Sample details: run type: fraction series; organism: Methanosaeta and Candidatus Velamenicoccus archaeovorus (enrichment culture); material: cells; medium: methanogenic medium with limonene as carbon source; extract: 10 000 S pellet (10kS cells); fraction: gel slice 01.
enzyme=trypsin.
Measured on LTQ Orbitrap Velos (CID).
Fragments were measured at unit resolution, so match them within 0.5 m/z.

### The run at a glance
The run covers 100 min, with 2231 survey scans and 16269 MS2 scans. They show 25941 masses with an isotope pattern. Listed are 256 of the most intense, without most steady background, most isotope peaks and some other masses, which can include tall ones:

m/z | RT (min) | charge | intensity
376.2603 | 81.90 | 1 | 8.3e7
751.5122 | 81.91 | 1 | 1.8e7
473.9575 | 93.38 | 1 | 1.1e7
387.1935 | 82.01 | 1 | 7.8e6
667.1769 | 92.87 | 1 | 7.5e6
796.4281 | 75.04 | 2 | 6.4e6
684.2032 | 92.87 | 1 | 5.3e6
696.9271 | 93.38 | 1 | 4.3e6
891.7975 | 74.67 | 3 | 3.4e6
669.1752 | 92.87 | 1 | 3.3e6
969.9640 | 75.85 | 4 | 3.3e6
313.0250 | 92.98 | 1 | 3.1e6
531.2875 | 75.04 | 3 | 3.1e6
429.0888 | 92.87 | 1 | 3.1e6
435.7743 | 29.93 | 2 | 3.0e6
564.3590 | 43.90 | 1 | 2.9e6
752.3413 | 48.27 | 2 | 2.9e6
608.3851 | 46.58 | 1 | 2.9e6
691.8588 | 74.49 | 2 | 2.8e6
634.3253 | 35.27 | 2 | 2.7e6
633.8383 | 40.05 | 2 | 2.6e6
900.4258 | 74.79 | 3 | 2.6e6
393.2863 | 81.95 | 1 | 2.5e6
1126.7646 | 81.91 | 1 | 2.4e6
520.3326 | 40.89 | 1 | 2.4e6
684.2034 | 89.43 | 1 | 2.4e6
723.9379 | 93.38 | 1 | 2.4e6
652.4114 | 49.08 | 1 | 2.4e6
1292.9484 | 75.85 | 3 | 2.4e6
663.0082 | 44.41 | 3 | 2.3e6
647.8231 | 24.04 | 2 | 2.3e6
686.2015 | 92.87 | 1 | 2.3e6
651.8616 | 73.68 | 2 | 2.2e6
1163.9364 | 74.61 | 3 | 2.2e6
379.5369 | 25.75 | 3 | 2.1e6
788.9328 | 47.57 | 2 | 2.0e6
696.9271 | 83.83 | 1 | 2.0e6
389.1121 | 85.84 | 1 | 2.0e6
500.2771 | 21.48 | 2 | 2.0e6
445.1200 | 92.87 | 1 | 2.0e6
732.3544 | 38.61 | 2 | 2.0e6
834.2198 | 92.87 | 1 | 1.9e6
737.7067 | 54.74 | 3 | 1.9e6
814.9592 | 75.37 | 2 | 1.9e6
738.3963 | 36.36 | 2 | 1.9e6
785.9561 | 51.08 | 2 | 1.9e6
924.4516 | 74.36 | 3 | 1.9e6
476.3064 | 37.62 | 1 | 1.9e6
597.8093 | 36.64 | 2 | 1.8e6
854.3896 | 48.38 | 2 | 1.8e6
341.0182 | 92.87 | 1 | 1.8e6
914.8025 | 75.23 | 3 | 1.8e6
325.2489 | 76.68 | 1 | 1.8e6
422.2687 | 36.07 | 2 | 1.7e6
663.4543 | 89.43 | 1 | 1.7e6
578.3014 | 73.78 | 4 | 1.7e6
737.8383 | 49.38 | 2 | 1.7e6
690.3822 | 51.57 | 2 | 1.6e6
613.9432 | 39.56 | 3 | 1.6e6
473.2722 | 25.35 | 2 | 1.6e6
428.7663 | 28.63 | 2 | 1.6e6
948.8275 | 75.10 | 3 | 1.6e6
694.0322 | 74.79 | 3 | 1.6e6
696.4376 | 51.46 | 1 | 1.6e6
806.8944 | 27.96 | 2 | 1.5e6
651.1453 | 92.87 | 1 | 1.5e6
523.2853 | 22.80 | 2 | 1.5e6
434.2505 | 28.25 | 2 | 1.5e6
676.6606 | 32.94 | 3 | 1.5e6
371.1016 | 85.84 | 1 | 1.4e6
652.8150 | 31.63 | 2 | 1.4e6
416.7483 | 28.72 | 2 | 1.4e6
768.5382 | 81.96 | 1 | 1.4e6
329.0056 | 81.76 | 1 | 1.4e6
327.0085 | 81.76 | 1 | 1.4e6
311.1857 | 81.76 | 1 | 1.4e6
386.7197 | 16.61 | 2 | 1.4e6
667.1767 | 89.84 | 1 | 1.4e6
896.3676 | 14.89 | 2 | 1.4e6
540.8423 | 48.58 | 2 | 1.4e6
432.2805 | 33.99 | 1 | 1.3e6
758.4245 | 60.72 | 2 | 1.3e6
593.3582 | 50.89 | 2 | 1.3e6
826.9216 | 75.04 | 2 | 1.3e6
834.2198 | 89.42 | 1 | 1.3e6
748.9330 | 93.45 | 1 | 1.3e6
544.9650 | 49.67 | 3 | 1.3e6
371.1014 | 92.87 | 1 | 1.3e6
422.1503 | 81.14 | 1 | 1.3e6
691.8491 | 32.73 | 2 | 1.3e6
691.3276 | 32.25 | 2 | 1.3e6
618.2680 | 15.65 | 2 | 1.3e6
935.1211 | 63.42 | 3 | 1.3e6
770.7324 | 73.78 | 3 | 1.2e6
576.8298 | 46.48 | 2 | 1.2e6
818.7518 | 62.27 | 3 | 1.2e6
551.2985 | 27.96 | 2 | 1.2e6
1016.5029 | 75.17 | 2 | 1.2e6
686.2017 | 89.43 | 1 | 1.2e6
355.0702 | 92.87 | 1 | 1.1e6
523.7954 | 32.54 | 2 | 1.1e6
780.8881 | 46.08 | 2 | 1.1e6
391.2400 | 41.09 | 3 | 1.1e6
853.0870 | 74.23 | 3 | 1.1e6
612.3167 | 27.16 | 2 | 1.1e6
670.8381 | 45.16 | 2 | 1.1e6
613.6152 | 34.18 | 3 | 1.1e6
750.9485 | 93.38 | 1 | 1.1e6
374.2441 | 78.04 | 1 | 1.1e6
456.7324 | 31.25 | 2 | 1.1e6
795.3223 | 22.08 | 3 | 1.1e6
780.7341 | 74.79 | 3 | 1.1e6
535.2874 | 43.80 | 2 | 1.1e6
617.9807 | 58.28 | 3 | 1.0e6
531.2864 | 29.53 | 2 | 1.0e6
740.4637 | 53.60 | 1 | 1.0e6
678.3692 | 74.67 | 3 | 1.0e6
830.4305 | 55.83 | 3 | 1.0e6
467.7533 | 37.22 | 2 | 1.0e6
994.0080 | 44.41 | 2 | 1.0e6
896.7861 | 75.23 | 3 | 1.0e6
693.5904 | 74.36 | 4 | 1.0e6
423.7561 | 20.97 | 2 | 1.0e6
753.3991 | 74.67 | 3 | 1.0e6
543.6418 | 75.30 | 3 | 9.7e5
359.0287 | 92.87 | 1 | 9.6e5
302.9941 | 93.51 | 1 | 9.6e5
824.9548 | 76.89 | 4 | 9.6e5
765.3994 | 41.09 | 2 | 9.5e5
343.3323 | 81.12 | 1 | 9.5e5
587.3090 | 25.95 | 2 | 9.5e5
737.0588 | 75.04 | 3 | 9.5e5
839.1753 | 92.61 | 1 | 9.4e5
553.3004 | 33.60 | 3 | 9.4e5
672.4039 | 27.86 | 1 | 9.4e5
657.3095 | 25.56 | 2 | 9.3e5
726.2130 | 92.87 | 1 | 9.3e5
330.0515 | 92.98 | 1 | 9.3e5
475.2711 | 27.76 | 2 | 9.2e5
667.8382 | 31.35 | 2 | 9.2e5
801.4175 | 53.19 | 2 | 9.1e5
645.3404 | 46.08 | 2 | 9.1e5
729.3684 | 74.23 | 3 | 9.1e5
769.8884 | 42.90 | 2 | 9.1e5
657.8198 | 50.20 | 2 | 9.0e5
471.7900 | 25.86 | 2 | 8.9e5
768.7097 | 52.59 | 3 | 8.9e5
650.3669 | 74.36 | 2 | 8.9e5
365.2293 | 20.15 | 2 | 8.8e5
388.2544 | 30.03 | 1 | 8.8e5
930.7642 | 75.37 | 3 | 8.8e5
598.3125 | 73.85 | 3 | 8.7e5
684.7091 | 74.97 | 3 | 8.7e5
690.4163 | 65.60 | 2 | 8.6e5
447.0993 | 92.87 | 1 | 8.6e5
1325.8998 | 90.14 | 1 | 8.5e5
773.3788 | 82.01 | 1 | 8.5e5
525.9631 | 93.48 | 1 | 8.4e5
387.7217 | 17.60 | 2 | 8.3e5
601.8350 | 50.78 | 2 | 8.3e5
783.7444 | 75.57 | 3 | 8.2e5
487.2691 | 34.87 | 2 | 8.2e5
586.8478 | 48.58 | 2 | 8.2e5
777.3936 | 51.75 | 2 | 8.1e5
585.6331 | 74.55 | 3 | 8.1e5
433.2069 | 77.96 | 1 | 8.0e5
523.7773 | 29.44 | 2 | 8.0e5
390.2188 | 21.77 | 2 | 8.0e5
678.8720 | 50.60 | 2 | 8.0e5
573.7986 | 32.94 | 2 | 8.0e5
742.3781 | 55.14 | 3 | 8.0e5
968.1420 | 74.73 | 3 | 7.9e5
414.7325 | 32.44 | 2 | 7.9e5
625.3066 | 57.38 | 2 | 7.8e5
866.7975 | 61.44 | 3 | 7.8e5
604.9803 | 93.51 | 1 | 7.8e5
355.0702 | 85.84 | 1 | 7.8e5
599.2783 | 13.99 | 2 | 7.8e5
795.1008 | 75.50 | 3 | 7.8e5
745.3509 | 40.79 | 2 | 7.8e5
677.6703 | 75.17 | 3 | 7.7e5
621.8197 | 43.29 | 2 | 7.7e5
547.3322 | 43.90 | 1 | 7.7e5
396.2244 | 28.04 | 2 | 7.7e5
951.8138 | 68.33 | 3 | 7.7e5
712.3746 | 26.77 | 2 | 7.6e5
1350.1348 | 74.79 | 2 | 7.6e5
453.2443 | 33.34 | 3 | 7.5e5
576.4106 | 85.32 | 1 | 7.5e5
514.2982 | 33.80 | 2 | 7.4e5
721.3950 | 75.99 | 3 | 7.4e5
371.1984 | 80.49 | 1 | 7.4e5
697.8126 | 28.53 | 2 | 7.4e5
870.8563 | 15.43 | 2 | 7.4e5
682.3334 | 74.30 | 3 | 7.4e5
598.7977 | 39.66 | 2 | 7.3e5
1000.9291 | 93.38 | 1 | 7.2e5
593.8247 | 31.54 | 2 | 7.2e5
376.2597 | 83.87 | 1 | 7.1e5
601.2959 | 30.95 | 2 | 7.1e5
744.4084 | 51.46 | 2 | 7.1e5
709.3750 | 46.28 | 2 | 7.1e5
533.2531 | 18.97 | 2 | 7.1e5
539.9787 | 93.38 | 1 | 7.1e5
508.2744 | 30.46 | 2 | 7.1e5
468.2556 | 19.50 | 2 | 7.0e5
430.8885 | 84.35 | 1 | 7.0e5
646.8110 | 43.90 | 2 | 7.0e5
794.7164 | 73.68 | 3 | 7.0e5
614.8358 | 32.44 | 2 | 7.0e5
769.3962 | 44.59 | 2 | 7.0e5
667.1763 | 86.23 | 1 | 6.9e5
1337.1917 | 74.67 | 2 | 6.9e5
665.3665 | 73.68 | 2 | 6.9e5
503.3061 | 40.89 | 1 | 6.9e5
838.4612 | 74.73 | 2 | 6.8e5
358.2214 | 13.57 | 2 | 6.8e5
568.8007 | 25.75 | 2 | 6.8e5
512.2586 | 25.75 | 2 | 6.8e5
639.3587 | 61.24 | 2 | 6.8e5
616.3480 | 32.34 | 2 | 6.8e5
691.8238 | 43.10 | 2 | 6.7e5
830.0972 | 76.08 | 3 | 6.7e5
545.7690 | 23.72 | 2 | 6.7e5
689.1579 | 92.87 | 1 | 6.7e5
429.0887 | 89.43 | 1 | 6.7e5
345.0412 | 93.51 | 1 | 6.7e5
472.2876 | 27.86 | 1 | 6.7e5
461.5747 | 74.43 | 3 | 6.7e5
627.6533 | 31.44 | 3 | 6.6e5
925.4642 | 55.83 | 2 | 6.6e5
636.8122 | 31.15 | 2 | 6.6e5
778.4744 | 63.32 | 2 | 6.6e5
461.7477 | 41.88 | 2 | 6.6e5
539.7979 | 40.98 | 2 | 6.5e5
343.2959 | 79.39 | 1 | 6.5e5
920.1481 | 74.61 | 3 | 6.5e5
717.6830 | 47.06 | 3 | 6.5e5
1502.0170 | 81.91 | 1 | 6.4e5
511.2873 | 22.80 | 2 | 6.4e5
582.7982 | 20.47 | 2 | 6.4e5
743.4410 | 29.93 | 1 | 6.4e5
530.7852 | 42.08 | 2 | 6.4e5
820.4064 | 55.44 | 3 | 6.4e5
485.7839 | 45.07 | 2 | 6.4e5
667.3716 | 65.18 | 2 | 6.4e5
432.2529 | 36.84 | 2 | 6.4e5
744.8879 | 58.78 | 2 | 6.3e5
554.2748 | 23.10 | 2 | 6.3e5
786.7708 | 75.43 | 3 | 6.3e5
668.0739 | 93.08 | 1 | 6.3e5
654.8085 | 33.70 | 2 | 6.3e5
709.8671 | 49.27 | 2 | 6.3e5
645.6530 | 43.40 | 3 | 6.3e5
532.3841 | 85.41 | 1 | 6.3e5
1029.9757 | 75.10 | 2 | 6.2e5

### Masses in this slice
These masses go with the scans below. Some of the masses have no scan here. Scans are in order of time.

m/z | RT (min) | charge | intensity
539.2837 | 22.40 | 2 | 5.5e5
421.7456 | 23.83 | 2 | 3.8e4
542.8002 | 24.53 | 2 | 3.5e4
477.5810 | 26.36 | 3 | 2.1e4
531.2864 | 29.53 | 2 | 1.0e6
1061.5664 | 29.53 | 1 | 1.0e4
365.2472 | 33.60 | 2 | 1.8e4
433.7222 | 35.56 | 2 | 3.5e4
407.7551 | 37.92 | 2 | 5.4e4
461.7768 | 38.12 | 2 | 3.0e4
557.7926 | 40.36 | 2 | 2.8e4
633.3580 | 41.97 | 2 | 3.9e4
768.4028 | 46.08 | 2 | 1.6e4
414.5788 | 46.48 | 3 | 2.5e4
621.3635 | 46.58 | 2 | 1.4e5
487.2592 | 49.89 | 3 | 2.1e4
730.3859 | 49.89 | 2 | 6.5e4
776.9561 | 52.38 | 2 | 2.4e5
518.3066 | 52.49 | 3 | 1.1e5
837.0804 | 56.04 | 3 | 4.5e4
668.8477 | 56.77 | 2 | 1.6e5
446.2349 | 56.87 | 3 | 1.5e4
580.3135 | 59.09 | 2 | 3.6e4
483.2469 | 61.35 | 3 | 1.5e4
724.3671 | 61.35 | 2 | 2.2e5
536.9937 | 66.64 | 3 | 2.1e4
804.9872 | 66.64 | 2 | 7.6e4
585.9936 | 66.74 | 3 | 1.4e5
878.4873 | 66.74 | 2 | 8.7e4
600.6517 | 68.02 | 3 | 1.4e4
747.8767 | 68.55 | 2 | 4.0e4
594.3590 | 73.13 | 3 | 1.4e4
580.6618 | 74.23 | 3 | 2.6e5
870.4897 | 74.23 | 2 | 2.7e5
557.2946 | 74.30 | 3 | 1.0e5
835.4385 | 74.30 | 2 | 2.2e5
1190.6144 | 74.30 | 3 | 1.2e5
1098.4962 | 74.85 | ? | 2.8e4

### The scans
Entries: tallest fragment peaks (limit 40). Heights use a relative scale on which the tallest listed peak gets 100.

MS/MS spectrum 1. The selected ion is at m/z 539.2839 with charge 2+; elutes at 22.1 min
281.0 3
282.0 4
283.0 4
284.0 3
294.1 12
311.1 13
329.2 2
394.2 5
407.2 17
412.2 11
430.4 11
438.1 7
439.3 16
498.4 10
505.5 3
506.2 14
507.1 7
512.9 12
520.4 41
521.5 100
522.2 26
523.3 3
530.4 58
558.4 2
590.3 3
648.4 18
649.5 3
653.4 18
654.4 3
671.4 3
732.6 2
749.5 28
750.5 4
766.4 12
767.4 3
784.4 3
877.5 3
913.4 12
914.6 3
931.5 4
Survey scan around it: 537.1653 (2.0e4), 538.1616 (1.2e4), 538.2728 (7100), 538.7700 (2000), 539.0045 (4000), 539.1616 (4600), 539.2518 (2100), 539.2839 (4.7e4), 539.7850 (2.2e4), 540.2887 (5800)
Fragment annotation:
y2: 294.1
b3-H2O: 311.1
b3: 329.2
y3: 407.2
b4-H2O: 412.2
y7++: 439.3
y4: 520.4
precursor-H2O++: 530.4
b5: 558.4
y5: 648.4
y5 M+1: 649.5
b6-H2O: 653.4
b6: 671.4
y6: 749.5
y6 M+1: 750.5
b7-H2O: 766.4
b7: 784.4
y7: 877.5
b8-H2O: 913.4
ID: EAQTQLLM[Oxidation]K (confidence 0.99)

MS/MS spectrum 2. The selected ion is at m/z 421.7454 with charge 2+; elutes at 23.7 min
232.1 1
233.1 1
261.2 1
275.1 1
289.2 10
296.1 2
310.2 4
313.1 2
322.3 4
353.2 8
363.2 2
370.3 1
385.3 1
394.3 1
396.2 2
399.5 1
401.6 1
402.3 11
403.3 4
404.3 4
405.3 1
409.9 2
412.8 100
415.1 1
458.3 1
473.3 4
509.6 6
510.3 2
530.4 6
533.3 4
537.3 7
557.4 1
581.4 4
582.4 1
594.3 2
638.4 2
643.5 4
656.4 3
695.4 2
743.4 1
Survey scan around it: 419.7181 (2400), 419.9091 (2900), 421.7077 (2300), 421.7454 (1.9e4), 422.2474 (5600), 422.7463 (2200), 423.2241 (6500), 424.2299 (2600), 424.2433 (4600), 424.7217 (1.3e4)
Fragment annotation:
y3: 289.2
y7++: 322.3
b4-NH3: 353.2
y4: 402.3
y4 M+1: 403.3
precursor-H2O++: 412.8
y5: 473.3
y6: 530.4
b6-NH3: 537.3
y7: 643.5
ID: QALGALGGR (confidence 0.99)

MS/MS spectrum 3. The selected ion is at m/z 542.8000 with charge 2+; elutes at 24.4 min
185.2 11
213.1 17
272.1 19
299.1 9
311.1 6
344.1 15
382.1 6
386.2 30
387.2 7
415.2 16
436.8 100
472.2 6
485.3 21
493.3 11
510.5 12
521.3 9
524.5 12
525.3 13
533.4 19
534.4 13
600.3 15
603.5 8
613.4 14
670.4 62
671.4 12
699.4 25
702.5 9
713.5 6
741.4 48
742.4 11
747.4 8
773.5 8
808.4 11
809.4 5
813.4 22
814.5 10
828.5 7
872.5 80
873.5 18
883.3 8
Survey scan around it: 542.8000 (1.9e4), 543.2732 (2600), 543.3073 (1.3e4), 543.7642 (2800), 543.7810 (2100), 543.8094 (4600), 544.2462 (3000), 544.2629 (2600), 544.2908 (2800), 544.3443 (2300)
Fragment annotation:
a2: 185.2
b2: 213.1
y2: 272.1
b3: 344.1
y3: 386.2
b4: 415.2
y8++: 436.8
b5: 472.2
y4: 485.3
y9++: 493.3
b6: 600.3
y5: 613.4
y6: 670.4
y6 M+1: 671.4
b7: 699.4
y7: 741.4
y7 M+1: 742.4
b8: 813.4
b8 M+1: 814.5
y8: 872.5
y8 M+1: 873.5
ID: VIMAGQVNPR (confidence 0.99)

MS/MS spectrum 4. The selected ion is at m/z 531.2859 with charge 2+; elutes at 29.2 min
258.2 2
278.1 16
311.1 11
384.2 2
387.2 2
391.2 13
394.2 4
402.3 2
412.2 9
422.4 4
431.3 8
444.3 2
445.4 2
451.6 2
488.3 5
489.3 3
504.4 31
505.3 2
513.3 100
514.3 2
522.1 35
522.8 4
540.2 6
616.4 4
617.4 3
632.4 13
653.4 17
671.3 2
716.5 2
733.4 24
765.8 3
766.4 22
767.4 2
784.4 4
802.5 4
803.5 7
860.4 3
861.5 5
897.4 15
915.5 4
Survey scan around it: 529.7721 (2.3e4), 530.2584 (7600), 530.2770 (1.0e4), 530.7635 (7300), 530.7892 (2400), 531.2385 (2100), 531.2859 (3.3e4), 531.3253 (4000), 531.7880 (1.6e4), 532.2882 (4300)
Against scan 1, this peptide measures about 16.00 Da lighter. Shared peaks include scan 1's b6 and b7. Moved by the same mass: that scan's y2 to 278.1, y3 to 391.2, y4 to 504.4, y5 to 632.4, y6 to 733.4.
Fragment annotation:
y2: 278.1
b3-H2O: 311.1
y3: 391.2
b4-H2O: 412.2
y7++: 431.3
y4: 504.4
y4 M+1: 505.3
precursor-H2O++: 522.1
b5-H2O: 540.2
y5: 632.4
b6-H2O: 653.4
b6: 671.3
y6: 733.4
b7-H2O: 766.4
b7: 784.4
y7: 861.5
b8-H2O: 897.4
ID: EAQTQLLMK (confidence 0.99)

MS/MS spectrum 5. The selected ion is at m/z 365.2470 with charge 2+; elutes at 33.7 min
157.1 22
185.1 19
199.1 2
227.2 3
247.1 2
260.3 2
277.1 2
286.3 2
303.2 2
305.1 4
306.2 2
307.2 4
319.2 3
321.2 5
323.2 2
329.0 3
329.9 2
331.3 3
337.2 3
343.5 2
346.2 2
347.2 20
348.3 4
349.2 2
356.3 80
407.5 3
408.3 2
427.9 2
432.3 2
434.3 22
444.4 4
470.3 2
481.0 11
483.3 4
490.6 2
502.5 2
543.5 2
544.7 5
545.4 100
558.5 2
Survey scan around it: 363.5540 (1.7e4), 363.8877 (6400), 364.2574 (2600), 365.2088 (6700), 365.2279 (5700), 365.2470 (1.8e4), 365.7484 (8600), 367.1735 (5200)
Fragment annotation:
a2: 157.1
b2: 185.1
y2: 260.3
y3: 331.3
precursor-H2O++: 356.3
y4: 444.4
b5: 470.3
y5: 545.4
ID: AITIALK (confidence 0.70)

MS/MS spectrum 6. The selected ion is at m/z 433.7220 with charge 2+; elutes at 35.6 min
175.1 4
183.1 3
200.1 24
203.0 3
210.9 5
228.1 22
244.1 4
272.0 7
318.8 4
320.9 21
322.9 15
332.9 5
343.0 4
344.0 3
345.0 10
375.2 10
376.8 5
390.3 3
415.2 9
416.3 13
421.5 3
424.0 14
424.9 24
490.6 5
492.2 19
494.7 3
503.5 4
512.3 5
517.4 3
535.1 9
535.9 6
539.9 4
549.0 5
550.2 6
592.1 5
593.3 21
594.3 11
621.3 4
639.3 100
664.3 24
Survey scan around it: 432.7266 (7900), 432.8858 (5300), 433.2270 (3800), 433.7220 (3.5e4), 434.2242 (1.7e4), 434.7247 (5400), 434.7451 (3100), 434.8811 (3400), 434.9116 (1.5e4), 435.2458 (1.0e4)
Fragment annotation:
y1: 175.1
a2: 200.1
b2: 228.1
b3: 375.2
y6++: 376.8
precursor-H2O++: 424.9
y4: 492.2
y5-H2O: 621.3
y5: 639.3
a6: 664.3
ID: NLFDTTR (confidence 0.95)

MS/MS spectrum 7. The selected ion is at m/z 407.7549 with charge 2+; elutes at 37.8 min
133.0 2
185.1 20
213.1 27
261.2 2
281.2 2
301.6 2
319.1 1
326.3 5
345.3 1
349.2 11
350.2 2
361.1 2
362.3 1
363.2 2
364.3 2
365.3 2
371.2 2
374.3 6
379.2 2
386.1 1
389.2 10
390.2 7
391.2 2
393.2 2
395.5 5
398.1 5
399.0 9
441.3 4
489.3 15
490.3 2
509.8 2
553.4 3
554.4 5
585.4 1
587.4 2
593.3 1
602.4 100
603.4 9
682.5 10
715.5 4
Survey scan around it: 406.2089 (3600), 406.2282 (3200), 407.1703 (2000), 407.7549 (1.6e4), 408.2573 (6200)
Fragment annotation:
y1: 133.0
a2: 185.1
b2: 213.1
y2: 261.2
b3: 326.3
y6-H2O++: 349.2
y3: 374.3
precursor-H2O++: 399.0
b4: 441.3
y4: 489.3
y4 M+1: 490.3
b5: 554.4
y5: 602.4
y5 M+1: 603.4
b6: 682.5
y6: 715.5
ID: VLLDLKN (confidence 0.99)

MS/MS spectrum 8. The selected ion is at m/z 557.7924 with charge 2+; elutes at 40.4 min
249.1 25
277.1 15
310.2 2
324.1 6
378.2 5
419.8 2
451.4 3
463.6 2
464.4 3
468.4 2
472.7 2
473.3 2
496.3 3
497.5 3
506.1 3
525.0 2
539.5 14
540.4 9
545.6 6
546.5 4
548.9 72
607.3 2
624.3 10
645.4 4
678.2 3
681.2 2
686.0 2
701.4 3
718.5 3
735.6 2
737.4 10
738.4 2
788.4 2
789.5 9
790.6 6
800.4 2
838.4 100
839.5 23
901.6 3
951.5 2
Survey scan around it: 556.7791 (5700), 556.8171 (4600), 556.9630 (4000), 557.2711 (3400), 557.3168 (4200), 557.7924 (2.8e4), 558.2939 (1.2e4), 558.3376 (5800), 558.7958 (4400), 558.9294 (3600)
Fragment annotation:
a2 or y4++: 249.1
b2: 277.1
y2: 310.2
b3: 378.2
y7++: 419.8
b4-H2O: 473.3
y4: 496.3
precursor-H2O++: 548.9
y5-NH3: 607.3
y5: 624.3
y6: 737.4
y6 M+1: 738.4
b7-NH3: 788.4
y7: 838.4
y7 M+1: 839.5
ID: YITLQDAYK (confidence 0.99)

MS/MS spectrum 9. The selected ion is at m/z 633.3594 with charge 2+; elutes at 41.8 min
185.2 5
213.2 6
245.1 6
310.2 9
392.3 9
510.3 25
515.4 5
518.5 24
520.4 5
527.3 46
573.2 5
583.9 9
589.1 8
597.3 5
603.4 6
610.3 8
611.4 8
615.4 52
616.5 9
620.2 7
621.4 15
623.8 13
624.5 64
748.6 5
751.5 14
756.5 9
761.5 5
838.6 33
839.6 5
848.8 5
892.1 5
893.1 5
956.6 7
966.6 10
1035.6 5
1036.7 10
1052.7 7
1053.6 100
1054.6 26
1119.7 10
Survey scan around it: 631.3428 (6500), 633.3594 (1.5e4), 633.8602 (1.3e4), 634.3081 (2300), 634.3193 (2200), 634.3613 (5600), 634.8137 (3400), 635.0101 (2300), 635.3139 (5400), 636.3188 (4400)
Fragment annotation:
a2: 185.2
b2: 213.2
y2: 310.2
y4: 510.3
b5: 515.4
y9-H2O++: 518.5
y9++: 527.3
y10++: 583.9
b6-H2O: 610.3
b6-NH3: 611.4
y5-NH3: 621.4
precursor-H2O++: 624.5
y6: 751.5
b7: 756.5
y7: 838.6
y7 M+1: 839.6
b9: 956.6
y8: 966.6
y9-H2O: 1035.6
y9-NH3: 1036.7
y9: 1053.6
y9 M+1: 1054.6
b10: 1119.7
ID: VISQSLQSLYK (confidence 0.99)

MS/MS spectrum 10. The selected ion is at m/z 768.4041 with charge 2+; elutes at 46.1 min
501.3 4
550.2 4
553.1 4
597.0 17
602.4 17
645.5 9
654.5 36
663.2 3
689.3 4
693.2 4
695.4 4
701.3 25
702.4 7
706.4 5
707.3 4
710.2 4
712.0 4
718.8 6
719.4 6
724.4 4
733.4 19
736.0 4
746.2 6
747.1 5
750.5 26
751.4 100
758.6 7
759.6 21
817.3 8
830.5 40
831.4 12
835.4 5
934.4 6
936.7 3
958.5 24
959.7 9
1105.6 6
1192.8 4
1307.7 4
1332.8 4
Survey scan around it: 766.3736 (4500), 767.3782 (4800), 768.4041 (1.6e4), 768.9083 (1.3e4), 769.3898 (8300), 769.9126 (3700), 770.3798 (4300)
Fragment annotation:
y4: 501.3
a5: 550.2
y10++: 597.0
y5: 602.4
y11-H2O++: 645.5
y11++: 654.5
b6-NH3: 689.3
y6: 701.3
y6 M+1: 702.4
b6: 706.4
y12++: 718.8
precursor-H2O++: 759.6
b7-H2O: 817.3
y7: 830.5
y7 M+1: 831.4
b7: 835.4
b8: 934.4
y8: 958.5
y8 M+1: 959.7
y9: 1105.6
y10: 1192.8
y11: 1307.7
ID: VEDSFKEVTNIVR (confidence 0.99)

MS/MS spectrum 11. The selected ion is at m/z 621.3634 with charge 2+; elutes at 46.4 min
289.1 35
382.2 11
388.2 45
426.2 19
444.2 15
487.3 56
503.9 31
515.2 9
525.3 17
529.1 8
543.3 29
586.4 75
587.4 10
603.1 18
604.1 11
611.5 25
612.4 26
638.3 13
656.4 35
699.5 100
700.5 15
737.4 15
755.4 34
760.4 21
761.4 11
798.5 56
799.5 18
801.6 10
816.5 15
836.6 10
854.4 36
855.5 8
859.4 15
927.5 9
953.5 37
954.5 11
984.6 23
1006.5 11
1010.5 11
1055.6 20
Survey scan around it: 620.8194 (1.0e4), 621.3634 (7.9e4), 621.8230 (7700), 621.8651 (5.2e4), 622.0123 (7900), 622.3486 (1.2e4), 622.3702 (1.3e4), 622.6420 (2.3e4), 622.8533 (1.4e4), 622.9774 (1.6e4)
Fragment annotation:
y3: 289.1
y4: 388.2
b5-H2O: 426.2
b5: 444.2
y5: 487.3
b6-H2O: 525.3
b6: 543.3
y6: 586.4
y6 M+1: 587.4
precursor-H2O++: 612.4
b7-H2O: 638.3
b7: 656.4
y7: 699.5
y7 M+1: 700.5
b8-H2O: 737.4
b8: 755.4
y8: 798.5
y8 M+1: 799.5
b9-H2O: 836.6
b9: 854.4
b9 M+1: 855.5
y9: 927.5
b10: 953.5
b10 M+1: 954.5
y10: 984.6
b11: 1010.5
y11: 1055.6
ID: VSAGEVIVVVGGR (confidence 0.99)

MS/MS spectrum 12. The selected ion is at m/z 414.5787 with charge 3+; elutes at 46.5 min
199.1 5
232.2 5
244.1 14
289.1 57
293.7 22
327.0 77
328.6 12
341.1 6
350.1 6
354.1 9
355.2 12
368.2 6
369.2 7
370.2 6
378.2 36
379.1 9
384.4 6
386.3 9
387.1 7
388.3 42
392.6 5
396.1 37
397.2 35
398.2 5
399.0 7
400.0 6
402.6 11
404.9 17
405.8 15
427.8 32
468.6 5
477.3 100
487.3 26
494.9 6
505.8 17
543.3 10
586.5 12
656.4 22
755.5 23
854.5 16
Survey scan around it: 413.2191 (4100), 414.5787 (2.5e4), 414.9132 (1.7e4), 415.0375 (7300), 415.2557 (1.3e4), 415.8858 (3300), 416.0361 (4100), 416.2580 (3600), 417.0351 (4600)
Same neutral mass as scan 11, in a different charge state and at about the same time. The peaks in common include that scan's b6, b7, b8, b9, y3, y4, y5 and y6.
Fragment annotation:
y2: 232.2
y5++: 244.1
y3: 289.1
y6++: 293.7
b7++: 328.6
b8-H2O++: 369.2
b8++: 378.2
y4: 388.3
b9++: 427.8
b10++: 477.3
y5: 487.3
b11++: 505.8
b6: 543.3
y6: 586.5
b7: 656.4
b8: 755.5
b9: 854.5
ID: VSAGEVIVVVGGR (confidence 0.99)

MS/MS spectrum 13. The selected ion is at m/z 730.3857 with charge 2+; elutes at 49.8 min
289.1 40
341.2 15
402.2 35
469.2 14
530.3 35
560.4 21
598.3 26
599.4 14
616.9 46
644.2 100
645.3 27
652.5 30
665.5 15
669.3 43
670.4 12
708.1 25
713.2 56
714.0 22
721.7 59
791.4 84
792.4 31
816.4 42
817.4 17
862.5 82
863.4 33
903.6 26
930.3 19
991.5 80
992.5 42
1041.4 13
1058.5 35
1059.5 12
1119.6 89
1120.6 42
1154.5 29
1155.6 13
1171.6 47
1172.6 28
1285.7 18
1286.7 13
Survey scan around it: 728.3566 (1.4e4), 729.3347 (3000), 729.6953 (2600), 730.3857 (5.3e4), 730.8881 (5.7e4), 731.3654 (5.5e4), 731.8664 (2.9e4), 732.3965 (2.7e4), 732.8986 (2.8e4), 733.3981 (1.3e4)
Fragment annotation:
y2: 289.1
b4: 341.2
y3: 402.2
b5: 469.2
y4: 530.3
y9++: 560.4
b6: 598.3
y10++: 616.9
y5: 644.2
y5 M+1: 645.3
y11++: 652.5
b7: 669.3
b7 M+1: 670.4
precursor-H2O++: 721.7
y6: 791.4
y6 M+1: 792.4
b8: 816.4
b8 M+1: 817.4
y7: 862.5
y7 M+1: 863.4
b9: 930.3
y8: 991.5
y8 M+1: 992.5
b10-NH3: 1041.4
b10: 1058.5
b10 M+1: 1059.5
y9: 1119.6
y9 M+1: 1120.6
b11-NH3: 1154.5
b11-NH3 M+1: 1155.6
b11: 1171.6
b11 M+1: 1172.6
b12: 1285.7
ID: GVAIQEAFNQINR (confidence 0.99)

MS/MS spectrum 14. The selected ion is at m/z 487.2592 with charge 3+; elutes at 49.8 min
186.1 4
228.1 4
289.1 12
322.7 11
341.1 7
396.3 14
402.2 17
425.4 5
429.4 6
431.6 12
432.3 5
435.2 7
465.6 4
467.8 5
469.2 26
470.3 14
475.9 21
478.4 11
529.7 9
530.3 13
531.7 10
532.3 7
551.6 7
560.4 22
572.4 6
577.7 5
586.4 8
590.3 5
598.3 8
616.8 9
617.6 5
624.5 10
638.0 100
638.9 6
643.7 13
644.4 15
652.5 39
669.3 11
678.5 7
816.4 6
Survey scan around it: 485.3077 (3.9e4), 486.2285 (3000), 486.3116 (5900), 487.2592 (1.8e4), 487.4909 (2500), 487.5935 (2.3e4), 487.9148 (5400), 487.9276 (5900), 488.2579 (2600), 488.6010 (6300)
The same neutral mass as scan 13, in a different charge state and at about the same time. Recurring here: that scan's b8, y2, y3, y4, y5, y9++, y10++ and y11++.
Fragment annotation:
b3: 228.1
y2: 289.1
y5++: 322.7
b4: 341.1
y6++: 396.3
y3: 402.2
y7++: 431.6
b5: 469.2
b10++: 529.7
y4: 530.3
y9++: 560.4
b11++: 586.4
b6: 598.3
y10++: 616.8
y5: 644.4
y11++: 652.5
b7: 669.3
b8: 816.4
ID: GVAIQEAFNQINR (confidence 0.99)

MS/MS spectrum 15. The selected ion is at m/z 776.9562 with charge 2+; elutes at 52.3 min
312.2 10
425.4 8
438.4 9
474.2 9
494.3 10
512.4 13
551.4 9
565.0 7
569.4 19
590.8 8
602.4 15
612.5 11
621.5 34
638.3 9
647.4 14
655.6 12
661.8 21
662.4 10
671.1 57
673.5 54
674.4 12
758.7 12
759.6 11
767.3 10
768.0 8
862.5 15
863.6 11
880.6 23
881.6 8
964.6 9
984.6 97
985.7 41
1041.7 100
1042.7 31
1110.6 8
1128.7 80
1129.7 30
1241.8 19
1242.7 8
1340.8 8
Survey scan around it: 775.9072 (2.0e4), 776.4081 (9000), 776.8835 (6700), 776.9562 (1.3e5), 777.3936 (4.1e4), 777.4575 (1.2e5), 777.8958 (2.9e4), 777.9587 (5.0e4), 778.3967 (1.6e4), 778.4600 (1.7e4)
Fragment annotation:
b3: 312.2
b4: 425.4
y4: 474.2
b5-H2O: 494.3
b5: 512.4
b6-H2O: 551.4
y11++: 565.0
b6: 569.4
y5: 602.4
y12-H2O++: 612.5
y12++: 621.5
y13++: 671.1
y6: 673.5
y6 M+1: 674.4
precursor-H2O++: 768.0
b9-H2O: 862.5
b9-H2O M+1: 863.6
b9: 880.6
b9 M+1: 881.6
y9: 984.6
y9 M+1: 985.7
y10: 1041.7
y10 M+1: 1042.7
y11-H2O: 1110.6
y11: 1128.7
y11 M+1: 1129.7
y12: 1241.8
y12 M+1: 1242.7
y13: 1340.8
ID: IVVLSGPTIAQEVAR (confidence 0.99)

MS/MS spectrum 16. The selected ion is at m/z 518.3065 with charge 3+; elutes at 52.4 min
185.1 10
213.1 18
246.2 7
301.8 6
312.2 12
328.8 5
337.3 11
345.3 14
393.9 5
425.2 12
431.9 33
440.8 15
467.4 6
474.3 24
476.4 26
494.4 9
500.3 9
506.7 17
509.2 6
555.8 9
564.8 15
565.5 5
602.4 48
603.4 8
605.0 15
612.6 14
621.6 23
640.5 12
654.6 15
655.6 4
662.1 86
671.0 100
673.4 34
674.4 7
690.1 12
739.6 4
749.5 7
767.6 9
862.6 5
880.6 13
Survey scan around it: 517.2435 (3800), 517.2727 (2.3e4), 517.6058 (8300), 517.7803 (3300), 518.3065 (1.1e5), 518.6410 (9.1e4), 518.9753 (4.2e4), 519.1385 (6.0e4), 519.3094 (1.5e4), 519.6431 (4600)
The same neutral mass as scan 15, in a different charge state and at about the same time. The peaks in common include scan 15's b4, b9, y4, y5, y6, y11++, y12++ and y13++.
Fragment annotation:
a2: 185.1
y2: 246.2
y5++: 301.8
b3: 312.2
y6++: 337.3
y3: 345.3
y7++: 393.9
b4: 425.2
b9-H2O++: 431.9
b9++: 440.8
b10-H2O++: 467.4
y4: 474.3
b10++: 476.4
b5-H2O: 494.4
y11-H2O++: 555.8
y11++: 564.8
y5: 602.4
y5 M+1: 603.4
b12++: 605.0
y12-H2O++: 612.6
y12++: 621.6
b13++: 654.6
y13-H2O++: 662.1
y13++: 671.0
y6: 673.4
y6 M+1: 674.4
b14++: 690.1
b8-H2O: 749.5
b8: 767.6
b9-H2O: 862.6
b9: 880.6
ID: IVVLSGPTIAQEVAR (confidence 0.99)

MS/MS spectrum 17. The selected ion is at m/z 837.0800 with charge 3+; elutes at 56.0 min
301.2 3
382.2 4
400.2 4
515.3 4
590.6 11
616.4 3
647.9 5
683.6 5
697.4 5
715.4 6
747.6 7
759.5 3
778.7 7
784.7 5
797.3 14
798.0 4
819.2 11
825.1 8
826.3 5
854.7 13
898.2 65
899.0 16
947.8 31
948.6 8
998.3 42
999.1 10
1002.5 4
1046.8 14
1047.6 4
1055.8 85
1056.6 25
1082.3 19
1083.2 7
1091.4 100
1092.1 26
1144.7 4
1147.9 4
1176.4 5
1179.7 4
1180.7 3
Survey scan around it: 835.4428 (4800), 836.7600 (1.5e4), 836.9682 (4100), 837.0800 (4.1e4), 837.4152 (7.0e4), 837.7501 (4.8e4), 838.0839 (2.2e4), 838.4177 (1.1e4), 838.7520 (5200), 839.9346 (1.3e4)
Fragment annotation:
b5-H2O: 382.2
b5: 400.2
b6: 515.3
y11++: 590.6
b7: 616.4
y12++: 647.9
y13++: 683.6
b8: 715.4
y15++ or y24-H2O+++: 797.3
y16++: 854.7
y17++: 898.2
y18++: 947.8
y19++ or b11-H2O: 998.3
y20-H2O++ or y20-NH3++: 1046.8
y20++: 1055.8
y21++: 1091.4
y11: 1179.7
y11 M+1: 1180.7
ID: TGGLADTVSDVQADPQKGSGFVFGR (confidence 0.99)

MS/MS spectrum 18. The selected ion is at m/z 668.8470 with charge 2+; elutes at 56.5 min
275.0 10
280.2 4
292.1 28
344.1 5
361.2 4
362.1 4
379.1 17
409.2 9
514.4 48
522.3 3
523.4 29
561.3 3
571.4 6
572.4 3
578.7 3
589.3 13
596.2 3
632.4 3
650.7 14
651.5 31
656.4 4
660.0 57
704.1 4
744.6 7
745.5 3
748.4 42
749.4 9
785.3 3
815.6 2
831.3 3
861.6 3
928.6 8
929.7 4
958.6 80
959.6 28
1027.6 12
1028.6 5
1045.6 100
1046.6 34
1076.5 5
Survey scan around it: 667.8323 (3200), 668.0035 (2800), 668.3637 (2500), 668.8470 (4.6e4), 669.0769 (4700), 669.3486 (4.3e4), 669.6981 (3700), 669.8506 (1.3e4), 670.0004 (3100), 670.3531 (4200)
Fragment annotation:
b2-NH3: 275.0
b2: 292.1
b3-H2O: 361.2
b3: 379.1
y3: 409.2
y9-H2O++: 514.4
y4: 522.3
y9++: 523.4
a5: 561.3
b5-H2O: 571.4
b5: 589.3
y5: 651.5
precursor-H2O++: 660.0
y6: 748.4
y6 M+1: 749.4
y7: 861.6
b8: 928.6
b8 M+1: 929.7
y8: 958.6
y8 M+1: 959.6
y9-H2O: 1027.6
y9: 1045.6
y9 M+1: 1046.6
ID: YQSPLPEISFR (confidence 0.99)

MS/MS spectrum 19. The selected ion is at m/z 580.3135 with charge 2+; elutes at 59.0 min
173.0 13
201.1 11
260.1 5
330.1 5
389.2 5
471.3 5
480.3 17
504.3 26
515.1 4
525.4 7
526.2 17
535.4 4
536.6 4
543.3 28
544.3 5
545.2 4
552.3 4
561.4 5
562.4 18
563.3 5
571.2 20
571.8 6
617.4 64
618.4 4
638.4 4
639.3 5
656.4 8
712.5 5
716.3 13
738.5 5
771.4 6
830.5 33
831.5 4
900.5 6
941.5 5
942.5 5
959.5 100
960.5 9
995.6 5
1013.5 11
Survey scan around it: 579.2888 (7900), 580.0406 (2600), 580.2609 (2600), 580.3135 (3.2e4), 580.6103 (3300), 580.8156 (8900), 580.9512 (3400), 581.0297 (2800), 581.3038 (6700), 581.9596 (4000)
Fragment annotation:
a2: 173.0
b2: 201.1
y2: 260.1
b3: 330.1
y3: 389.2
y8++: 480.3
y4: 504.3
b5-H2O: 525.4
b5-NH3: 526.2
b5: 543.3
b5 M+1: 544.3
precursor-H2O++: 571.2
y5: 617.4
y5 M+1: 618.4
b6-H2O: 638.4
b6-NH3: 639.3
b6: 656.4
y6: 716.3
b7: 771.4
y7: 830.5
y7 M+1: 831.5
b8: 900.5
y8-H2O: 941.5
y8: 959.5
y8 M+1: 960.5
b9-H2O: 995.6
b9: 1013.5
ID: SIENVIDELK (confidence 0.99)

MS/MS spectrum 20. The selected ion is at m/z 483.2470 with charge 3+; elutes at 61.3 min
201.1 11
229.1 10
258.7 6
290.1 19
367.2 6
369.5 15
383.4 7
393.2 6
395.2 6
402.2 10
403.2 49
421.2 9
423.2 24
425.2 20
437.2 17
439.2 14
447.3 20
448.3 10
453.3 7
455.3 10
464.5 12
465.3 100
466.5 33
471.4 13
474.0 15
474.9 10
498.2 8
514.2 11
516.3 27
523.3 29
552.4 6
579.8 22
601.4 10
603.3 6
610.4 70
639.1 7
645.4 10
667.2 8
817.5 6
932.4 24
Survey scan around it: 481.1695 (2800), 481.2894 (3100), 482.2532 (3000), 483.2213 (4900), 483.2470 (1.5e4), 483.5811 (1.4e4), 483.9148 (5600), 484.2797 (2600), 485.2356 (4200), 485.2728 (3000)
Fragment annotation:
a2: 201.1
b2: 229.1
y2: 290.1
b8-H2O++: 393.2
b8++: 402.2
y3 or b4: 403.2
y7++: 423.2
y8++ or b9++: 466.5
b10-H2O++ or y9-H2O++: 514.2
y4 or b5: 516.3
y9++ or b10++: 523.3
b11++: 579.8
y11-H2O++: 601.4
b6: 603.3
y11++: 610.4
y5: 645.4
y8 or b9: 932.4
ID: DISSLSAEELLDR (confidence 0.99)

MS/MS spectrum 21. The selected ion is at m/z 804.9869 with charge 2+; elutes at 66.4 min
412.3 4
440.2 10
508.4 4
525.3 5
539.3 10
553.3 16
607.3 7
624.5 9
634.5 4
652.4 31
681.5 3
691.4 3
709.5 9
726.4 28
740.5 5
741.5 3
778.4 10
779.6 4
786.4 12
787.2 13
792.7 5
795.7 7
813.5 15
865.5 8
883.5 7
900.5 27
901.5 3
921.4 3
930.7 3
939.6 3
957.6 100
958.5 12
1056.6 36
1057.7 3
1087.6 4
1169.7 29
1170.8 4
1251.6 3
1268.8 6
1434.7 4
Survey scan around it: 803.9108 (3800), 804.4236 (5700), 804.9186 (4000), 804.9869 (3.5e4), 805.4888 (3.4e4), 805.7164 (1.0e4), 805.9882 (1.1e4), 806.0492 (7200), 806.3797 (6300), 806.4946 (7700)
Fragment annotation:
a5: 412.3
b5: 440.2
a6: 525.3
b6: 553.3
a7: 624.5
b7-H2O: 634.5
b7: 652.4
a8: 681.5
b8: 709.5
y6: 726.4
b9-H2O: 778.4
y7: 813.5
b10-H2O: 865.5
y8: 900.5
y8 M+1: 901.5
y9-H2O: 939.6
y9: 957.6
y9 M+1: 958.5
y10: 1056.6
y10 M+1: 1057.7
y11: 1169.7
y11 M+1: 1170.8
y12-NH3: 1251.6
y12: 1268.8
b15: 1434.7
ID: LGGLVLVGSSPELLVR (confidence 0.99)

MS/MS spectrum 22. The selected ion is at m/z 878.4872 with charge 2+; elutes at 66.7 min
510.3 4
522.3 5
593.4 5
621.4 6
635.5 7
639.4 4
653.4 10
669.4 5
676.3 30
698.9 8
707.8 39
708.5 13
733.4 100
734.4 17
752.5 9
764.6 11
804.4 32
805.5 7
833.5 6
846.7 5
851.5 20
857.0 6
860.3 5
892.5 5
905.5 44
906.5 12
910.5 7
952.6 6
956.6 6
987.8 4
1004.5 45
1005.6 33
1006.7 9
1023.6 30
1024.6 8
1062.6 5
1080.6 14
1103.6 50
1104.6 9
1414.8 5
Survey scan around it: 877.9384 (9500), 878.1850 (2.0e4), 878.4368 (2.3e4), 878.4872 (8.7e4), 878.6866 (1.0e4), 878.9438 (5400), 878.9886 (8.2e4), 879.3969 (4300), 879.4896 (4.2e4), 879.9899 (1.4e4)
Fragment annotation:
b5-H2O: 522.3
b6-H2O: 635.5
b6: 653.4
y6: 676.3
y14-H2O++: 698.9
y14++: 707.8
y7: 733.4
b7: 752.5
y15++: 764.6
y8: 804.4
y8 M+1: 805.5
b8-H2O: 833.5
b8: 851.5
y9: 905.5
y9 M+1: 906.5
b9: 952.6
y10: 1004.5
y10 M+1: 1005.6
b10: 1023.6
b10 M+1: 1024.6
b11-H2O: 1062.6
b11: 1080.6
y11: 1103.6
y11 M+1: 1104.6
y14: 1414.8
ID: LDIPTIVVTAGPM[Oxidation]LSGR (confidence 0.99)

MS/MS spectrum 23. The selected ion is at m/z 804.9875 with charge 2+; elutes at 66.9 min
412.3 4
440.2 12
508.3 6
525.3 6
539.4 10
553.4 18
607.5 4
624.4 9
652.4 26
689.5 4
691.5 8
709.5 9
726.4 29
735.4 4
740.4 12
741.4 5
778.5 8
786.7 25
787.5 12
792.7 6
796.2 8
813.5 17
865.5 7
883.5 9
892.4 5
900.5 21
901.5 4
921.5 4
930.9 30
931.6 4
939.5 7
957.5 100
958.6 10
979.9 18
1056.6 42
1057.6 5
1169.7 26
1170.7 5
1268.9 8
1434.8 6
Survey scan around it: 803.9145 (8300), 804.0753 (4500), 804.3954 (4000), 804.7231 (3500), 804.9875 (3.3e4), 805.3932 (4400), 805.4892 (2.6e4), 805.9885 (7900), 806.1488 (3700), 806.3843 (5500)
Same precursor as scan 21 and at about the same time. Recurring here: scan 21's b15, y6, y7, y8, y9, y10, y11 and y12.
Fragment annotation:
a5: 412.3
b5: 440.2
a6: 525.3
b6: 553.4
a7: 624.4
b7: 652.4
b8: 709.5
y6: 726.4
b9-H2O: 778.5
precursor-H2O++: 796.2
y7: 813.5
b10-H2O: 865.5
b10: 883.5
y8: 900.5
y8 M+1: 901.5
y9-H2O: 939.5
y9: 957.5
y9 M+1: 958.6
y10: 1056.6
y10 M+1: 1057.6
y11: 1169.7
y11 M+1: 1170.7
y12: 1268.9
b15: 1434.8
ID: LGGLVLVGSSPELLVR (confidence 0.99)

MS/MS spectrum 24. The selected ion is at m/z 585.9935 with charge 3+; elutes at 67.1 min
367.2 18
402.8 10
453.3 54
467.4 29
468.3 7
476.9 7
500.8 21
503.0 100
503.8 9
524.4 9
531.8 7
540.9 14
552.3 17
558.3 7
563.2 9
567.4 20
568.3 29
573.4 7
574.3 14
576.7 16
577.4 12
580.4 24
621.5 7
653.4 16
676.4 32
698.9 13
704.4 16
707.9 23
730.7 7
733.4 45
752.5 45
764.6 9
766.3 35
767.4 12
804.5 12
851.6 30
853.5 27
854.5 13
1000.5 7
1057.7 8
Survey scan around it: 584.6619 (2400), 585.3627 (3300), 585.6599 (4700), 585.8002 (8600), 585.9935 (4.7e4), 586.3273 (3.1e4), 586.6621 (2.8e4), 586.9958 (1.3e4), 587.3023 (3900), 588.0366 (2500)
Same neutral mass as scan 22, in a different charge state and at about the same time. The peaks in common include scan 22's b6, b7, b8, y6, y7, y8, y14++ and y15++.
Fragment annotation:
y7++: 367.2
y8++: 402.8
y9++: 453.3
b9++: 476.9
y10++: 503.0
b11-H2O++: 531.8
b11++: 540.9
y11++: 552.3
b6: 653.4
y6: 676.4
y14++: 707.9
y7: 733.4
b7: 752.5
y15++: 764.6
y8: 804.5
b8: 851.6
ID: LDIPTIVVTAGPM[Oxidation]LSGR (confidence 0.99)

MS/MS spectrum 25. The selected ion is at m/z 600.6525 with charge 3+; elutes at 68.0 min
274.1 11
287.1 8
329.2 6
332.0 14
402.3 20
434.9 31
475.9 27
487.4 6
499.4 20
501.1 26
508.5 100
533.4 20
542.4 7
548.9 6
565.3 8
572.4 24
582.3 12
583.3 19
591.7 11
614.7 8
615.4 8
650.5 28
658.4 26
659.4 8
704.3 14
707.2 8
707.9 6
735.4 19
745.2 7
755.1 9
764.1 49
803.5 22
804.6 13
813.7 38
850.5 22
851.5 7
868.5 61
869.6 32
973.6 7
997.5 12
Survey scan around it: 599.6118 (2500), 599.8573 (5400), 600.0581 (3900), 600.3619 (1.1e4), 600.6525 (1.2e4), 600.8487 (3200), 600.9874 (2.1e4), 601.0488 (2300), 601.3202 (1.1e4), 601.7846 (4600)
Fragment annotation:
y2: 274.1
b8++: 402.3
b9++: 475.9
y8++: 499.4
b10++: 533.4
y9++: 548.9
y5: 572.4
b11++: 614.7
b12++: 650.5
b7: 704.3
y6: 735.4
b14-H2O++: 755.1
b14++: 764.1
b8 or y14++: 803.5
b15++: 813.7
y7: 850.5
y7 M+1: 851.5
y8: 997.5
ID: GHVPLAEVFDYANIVR (confidence 0.99)

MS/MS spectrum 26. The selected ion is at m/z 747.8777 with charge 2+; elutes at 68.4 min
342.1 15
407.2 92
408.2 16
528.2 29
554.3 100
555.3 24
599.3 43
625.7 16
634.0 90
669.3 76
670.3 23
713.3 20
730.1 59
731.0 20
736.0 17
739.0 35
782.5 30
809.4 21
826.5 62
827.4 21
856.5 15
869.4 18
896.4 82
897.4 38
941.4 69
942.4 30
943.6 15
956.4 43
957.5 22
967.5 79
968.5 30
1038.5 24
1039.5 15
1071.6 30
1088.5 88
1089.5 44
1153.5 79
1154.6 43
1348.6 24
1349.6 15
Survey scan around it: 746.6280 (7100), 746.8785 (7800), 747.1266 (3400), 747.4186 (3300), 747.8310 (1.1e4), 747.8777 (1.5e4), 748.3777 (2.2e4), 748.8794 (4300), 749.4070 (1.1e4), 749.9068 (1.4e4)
Fragment annotation:
b3: 342.1
y3: 407.2
y3 M+1: 408.2
b5: 528.2
y4: 554.3
y4 M+1: 555.3
b6: 599.3
y11++: 634.0
y5: 669.3
y5 M+1: 670.3
b7: 713.3
precursor-H2O++: 739.0
y6: 782.5
b8-NH3: 809.4
b8: 826.5
b8 M+1: 827.4
y7: 896.4
y7 M+1: 897.4
b9: 941.4
b9 M+1: 942.4
y8: 967.5
y8 M+1: 968.5
y9: 1038.5
y9 M+1: 1039.5
b10: 1088.5
b10 M+1: 1089.5
y10: 1153.5
y10 M+1: 1154.6
b12: 1348.6
b12 M+1: 1349.6
ID: DLIDAANIDFPYK (confidence 0.99)

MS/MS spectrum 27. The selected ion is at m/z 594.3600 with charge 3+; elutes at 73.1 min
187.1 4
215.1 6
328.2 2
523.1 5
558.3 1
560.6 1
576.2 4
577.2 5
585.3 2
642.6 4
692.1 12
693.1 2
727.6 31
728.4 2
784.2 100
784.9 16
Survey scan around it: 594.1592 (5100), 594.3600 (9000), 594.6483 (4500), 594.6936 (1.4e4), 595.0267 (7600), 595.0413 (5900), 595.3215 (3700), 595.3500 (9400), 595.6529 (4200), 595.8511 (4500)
Fragment annotation:
a2: 187.1
b2: 215.1
b3: 328.2
y15+++: 523.1
y11-H2O++: 576.2
y12++: 642.6
y13++: 692.1
y14++: 727.6
y15++: 784.2
ID: TLLAVNLAIALAQEGKR (confidence 0.90)

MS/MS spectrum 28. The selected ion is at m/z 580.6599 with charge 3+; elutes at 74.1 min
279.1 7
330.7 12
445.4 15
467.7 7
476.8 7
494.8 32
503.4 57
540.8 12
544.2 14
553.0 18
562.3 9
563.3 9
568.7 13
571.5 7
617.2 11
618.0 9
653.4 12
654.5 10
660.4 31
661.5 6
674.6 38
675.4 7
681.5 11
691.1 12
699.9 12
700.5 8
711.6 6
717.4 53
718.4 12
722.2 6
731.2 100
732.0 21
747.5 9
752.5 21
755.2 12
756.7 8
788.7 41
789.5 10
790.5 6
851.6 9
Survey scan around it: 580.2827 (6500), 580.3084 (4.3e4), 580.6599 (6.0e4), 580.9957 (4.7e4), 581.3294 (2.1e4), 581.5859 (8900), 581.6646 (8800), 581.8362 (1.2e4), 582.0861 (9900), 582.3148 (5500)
Compared with scan 24, this peptide measures about 16.00 Da lighter. Recurring here: scan 24's b6, b7, b8, b9++ and b11++. Shifted by that mass, divided by the ion's charge: that scan's y6 to 660.4, y7 to 717.4, y8 to 788.7, y9++ to 445.4, y10++ to 494.8.
Fragment annotation:
y6++: 330.7
y9++: 445.4
b9++: 476.8
y10++: 494.8
b10-H2O++: 503.4
b11++: 540.8
y11++: 544.2
y5: 563.3
b6: 653.4
y6: 660.4
y6 M+1: 661.5
y14-H2O++: 691.1
y14++: 699.9
b14++: 711.6
y7: 717.4
y7 M+1: 718.4
y15-H2O++: 747.5
b7: 752.5
b15++: 755.2
y15++: 756.7
y8: 788.7
y8 M+1: 789.5
b8: 851.6
ID: LDIPTIVVTAGPMLSGR (confidence 0.99)

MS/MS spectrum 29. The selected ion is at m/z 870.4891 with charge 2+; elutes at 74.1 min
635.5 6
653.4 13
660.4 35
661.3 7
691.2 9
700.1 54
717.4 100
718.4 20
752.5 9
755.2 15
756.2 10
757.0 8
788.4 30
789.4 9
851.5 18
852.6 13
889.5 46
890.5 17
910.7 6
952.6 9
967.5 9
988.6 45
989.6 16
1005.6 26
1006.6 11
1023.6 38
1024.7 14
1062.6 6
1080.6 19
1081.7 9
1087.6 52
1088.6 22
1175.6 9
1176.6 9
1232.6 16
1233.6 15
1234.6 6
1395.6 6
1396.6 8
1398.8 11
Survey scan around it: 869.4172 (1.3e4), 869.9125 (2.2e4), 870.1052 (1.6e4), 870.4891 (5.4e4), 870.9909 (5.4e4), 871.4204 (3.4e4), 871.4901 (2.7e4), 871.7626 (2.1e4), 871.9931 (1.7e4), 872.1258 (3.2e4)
The same neutral mass as scan 28, at another charge and at about the same time. Recurring here: scan 28's b6, b7, b8, y6, y7, y8 and y14++.
Fragment annotation:
b6-H2O: 635.5
b6: 653.4
y6: 660.4
y6 M+1: 661.3
y14++: 700.1
y7: 717.4
y7 M+1: 718.4
b7: 752.5
y8: 788.4
y8 M+1: 789.4
b8: 851.5
y9: 889.5
y9 M+1: 890.5
b9: 952.6
y10: 988.6
y10 M+1: 989.6
b10-H2O: 1005.6
b10-H2O M+1: 1006.6
b10: 1023.6
b10 M+1: 1024.7
b11-H2O: 1062.6
b11: 1080.6
b11 M+1: 1081.7
y11: 1087.6
y11 M+1: 1088.6
y14: 1398.8
ID: LDIPTIVVTAGPMLSGR (confidence 0.99)

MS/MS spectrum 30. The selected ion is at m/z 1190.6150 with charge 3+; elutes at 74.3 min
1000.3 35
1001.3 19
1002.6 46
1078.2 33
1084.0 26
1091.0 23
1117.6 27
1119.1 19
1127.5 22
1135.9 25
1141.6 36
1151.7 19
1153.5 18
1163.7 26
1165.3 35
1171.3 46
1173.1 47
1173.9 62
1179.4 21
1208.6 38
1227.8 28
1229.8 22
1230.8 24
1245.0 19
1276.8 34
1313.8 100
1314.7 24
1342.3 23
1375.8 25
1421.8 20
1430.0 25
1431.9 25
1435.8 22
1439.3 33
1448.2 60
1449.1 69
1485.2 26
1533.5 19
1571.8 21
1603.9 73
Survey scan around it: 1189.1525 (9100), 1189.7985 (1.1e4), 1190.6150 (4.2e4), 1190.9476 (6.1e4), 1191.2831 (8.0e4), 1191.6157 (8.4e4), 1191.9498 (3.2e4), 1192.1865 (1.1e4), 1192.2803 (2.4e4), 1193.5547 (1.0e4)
Fragment annotation: no assignments
ID: unidentified

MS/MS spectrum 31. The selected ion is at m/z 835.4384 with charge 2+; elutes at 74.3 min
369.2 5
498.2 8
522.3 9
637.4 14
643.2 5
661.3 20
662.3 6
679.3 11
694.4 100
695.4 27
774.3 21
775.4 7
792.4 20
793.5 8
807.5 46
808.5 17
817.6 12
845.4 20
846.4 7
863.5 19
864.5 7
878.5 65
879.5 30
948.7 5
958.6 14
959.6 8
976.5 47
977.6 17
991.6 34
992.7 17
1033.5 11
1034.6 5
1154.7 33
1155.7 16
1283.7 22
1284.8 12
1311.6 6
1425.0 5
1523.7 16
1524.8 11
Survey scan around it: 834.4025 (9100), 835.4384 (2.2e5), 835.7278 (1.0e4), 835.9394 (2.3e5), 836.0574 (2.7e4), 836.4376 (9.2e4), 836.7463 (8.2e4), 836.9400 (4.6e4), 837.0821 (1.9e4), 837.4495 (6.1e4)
Fragment annotation:
b4-H2O: 369.2
b5-H2O: 498.2
y4: 522.3
y5: 637.4
b6-H2O: 661.3
b6: 679.3
y6: 694.4
y6 M+1: 695.4
b7-H2O: 774.3
b7-H2O M+1: 775.4
b7: 792.4
b7 M+1: 793.5
y7: 807.5
y7 M+1: 808.5
b8-H2O: 845.4
b8: 863.5
b8 M+1: 864.5
y8: 878.5
y8 M+1: 879.5
a9: 948.7
b9-H2O: 958.6
b9-H2O M+1: 959.6
b9: 976.5
b9 M+1: 977.6
y9: 991.6
y9 M+1: 992.7
b10: 1033.5
b10 M+1: 1034.6
y10: 1154.7
y10 M+1: 1155.7
y11: 1283.7
y11 M+1: 1284.8
b12: 1311.6
b14: 1523.7
b14 M+1: 1524.8
ID: ESGLEYLAIGDYLVK (confidence 0.99)

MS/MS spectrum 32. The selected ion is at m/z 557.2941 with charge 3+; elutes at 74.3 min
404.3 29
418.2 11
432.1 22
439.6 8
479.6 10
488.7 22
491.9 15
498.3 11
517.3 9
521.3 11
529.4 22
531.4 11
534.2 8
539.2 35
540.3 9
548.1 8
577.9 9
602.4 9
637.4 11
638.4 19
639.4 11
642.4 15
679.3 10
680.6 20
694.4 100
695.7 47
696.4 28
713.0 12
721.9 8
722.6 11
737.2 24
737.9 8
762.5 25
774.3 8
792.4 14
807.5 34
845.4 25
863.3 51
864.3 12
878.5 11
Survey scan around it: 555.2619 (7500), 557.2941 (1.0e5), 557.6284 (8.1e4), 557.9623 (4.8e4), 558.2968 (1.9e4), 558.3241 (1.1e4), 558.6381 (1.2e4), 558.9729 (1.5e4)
Same neutral mass as scan 31, in a different charge state and at about the same time. Shared peaks include scan 31's b6, b7, b8, y5, y6, y7 and y8.
Fragment annotation:
y7++: 404.3
b8++: 432.1
b9++: 488.7
b10++: 517.3
y10++: 577.9
y5: 637.4
y11++: 642.4
b6: 679.3
y6: 694.4
b13++: 713.0
b7-H2O: 774.3
b7: 792.4
y7: 807.5
b8-H2O: 845.4
b8: 863.3
b8 M+1: 864.3
y8: 878.5
ID: ESGLEYLAIGDYLVK (confidence 0.99)

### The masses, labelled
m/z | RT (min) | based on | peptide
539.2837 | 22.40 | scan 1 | EAQTQLLM[Oxidation]K
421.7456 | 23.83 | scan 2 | QALGALGGR
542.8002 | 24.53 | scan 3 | VIMAGQVNPR
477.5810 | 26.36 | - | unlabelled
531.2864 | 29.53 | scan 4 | EAQTQLLMK
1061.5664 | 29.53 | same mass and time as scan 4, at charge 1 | EAQTQLLMK
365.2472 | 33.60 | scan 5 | AITIALK (uncertain)
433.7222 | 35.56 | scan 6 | NLFDTTR
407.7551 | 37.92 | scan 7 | VLLDLKN
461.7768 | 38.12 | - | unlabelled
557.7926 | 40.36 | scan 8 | YITLQDAYK
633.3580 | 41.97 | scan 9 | VISQSLQSLYK
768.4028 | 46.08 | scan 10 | VEDSFKEVTNIVR
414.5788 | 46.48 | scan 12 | VSAGEVIVVVGGR
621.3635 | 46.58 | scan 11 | VSAGEVIVVVGGR
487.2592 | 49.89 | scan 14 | GVAIQEAFNQINR
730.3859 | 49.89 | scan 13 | GVAIQEAFNQINR
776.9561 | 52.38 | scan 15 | IVVLSGPTIAQEVAR
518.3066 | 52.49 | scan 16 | IVVLSGPTIAQEVAR
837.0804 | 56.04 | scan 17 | TGGLADTVSDVQADPQKGSGFVFGR
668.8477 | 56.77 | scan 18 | YQSPLPEISFR
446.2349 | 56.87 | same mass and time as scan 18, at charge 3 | YQSPLPEISFR
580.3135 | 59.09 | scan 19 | SIENVIDELK
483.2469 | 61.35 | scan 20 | DISSLSAEELLDR
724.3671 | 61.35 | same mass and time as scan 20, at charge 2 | DISSLSAEELLDR
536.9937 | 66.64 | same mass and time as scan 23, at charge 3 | LGGLVLVGSSPELLVR
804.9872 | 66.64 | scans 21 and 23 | LGGLVLVGSSPELLVR
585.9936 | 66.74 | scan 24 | LDIPTIVVTAGPM[Oxidation]LSGR
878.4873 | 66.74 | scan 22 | LDIPTIVVTAGPM[Oxidation]LSGR
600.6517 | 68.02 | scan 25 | GHVPLAEVFDYANIVR
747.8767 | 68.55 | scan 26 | DLIDAANIDFPYK
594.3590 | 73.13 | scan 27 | TLLAVNLAIALAQEGKR
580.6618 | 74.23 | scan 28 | LDIPTIVVTAGPMLSGR
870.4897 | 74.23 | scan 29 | LDIPTIVVTAGPMLSGR
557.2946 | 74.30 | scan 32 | ESGLEYLAIGDYLVK
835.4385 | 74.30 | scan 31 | ESGLEYLAIGDYLVK
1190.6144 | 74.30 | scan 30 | unlabelled
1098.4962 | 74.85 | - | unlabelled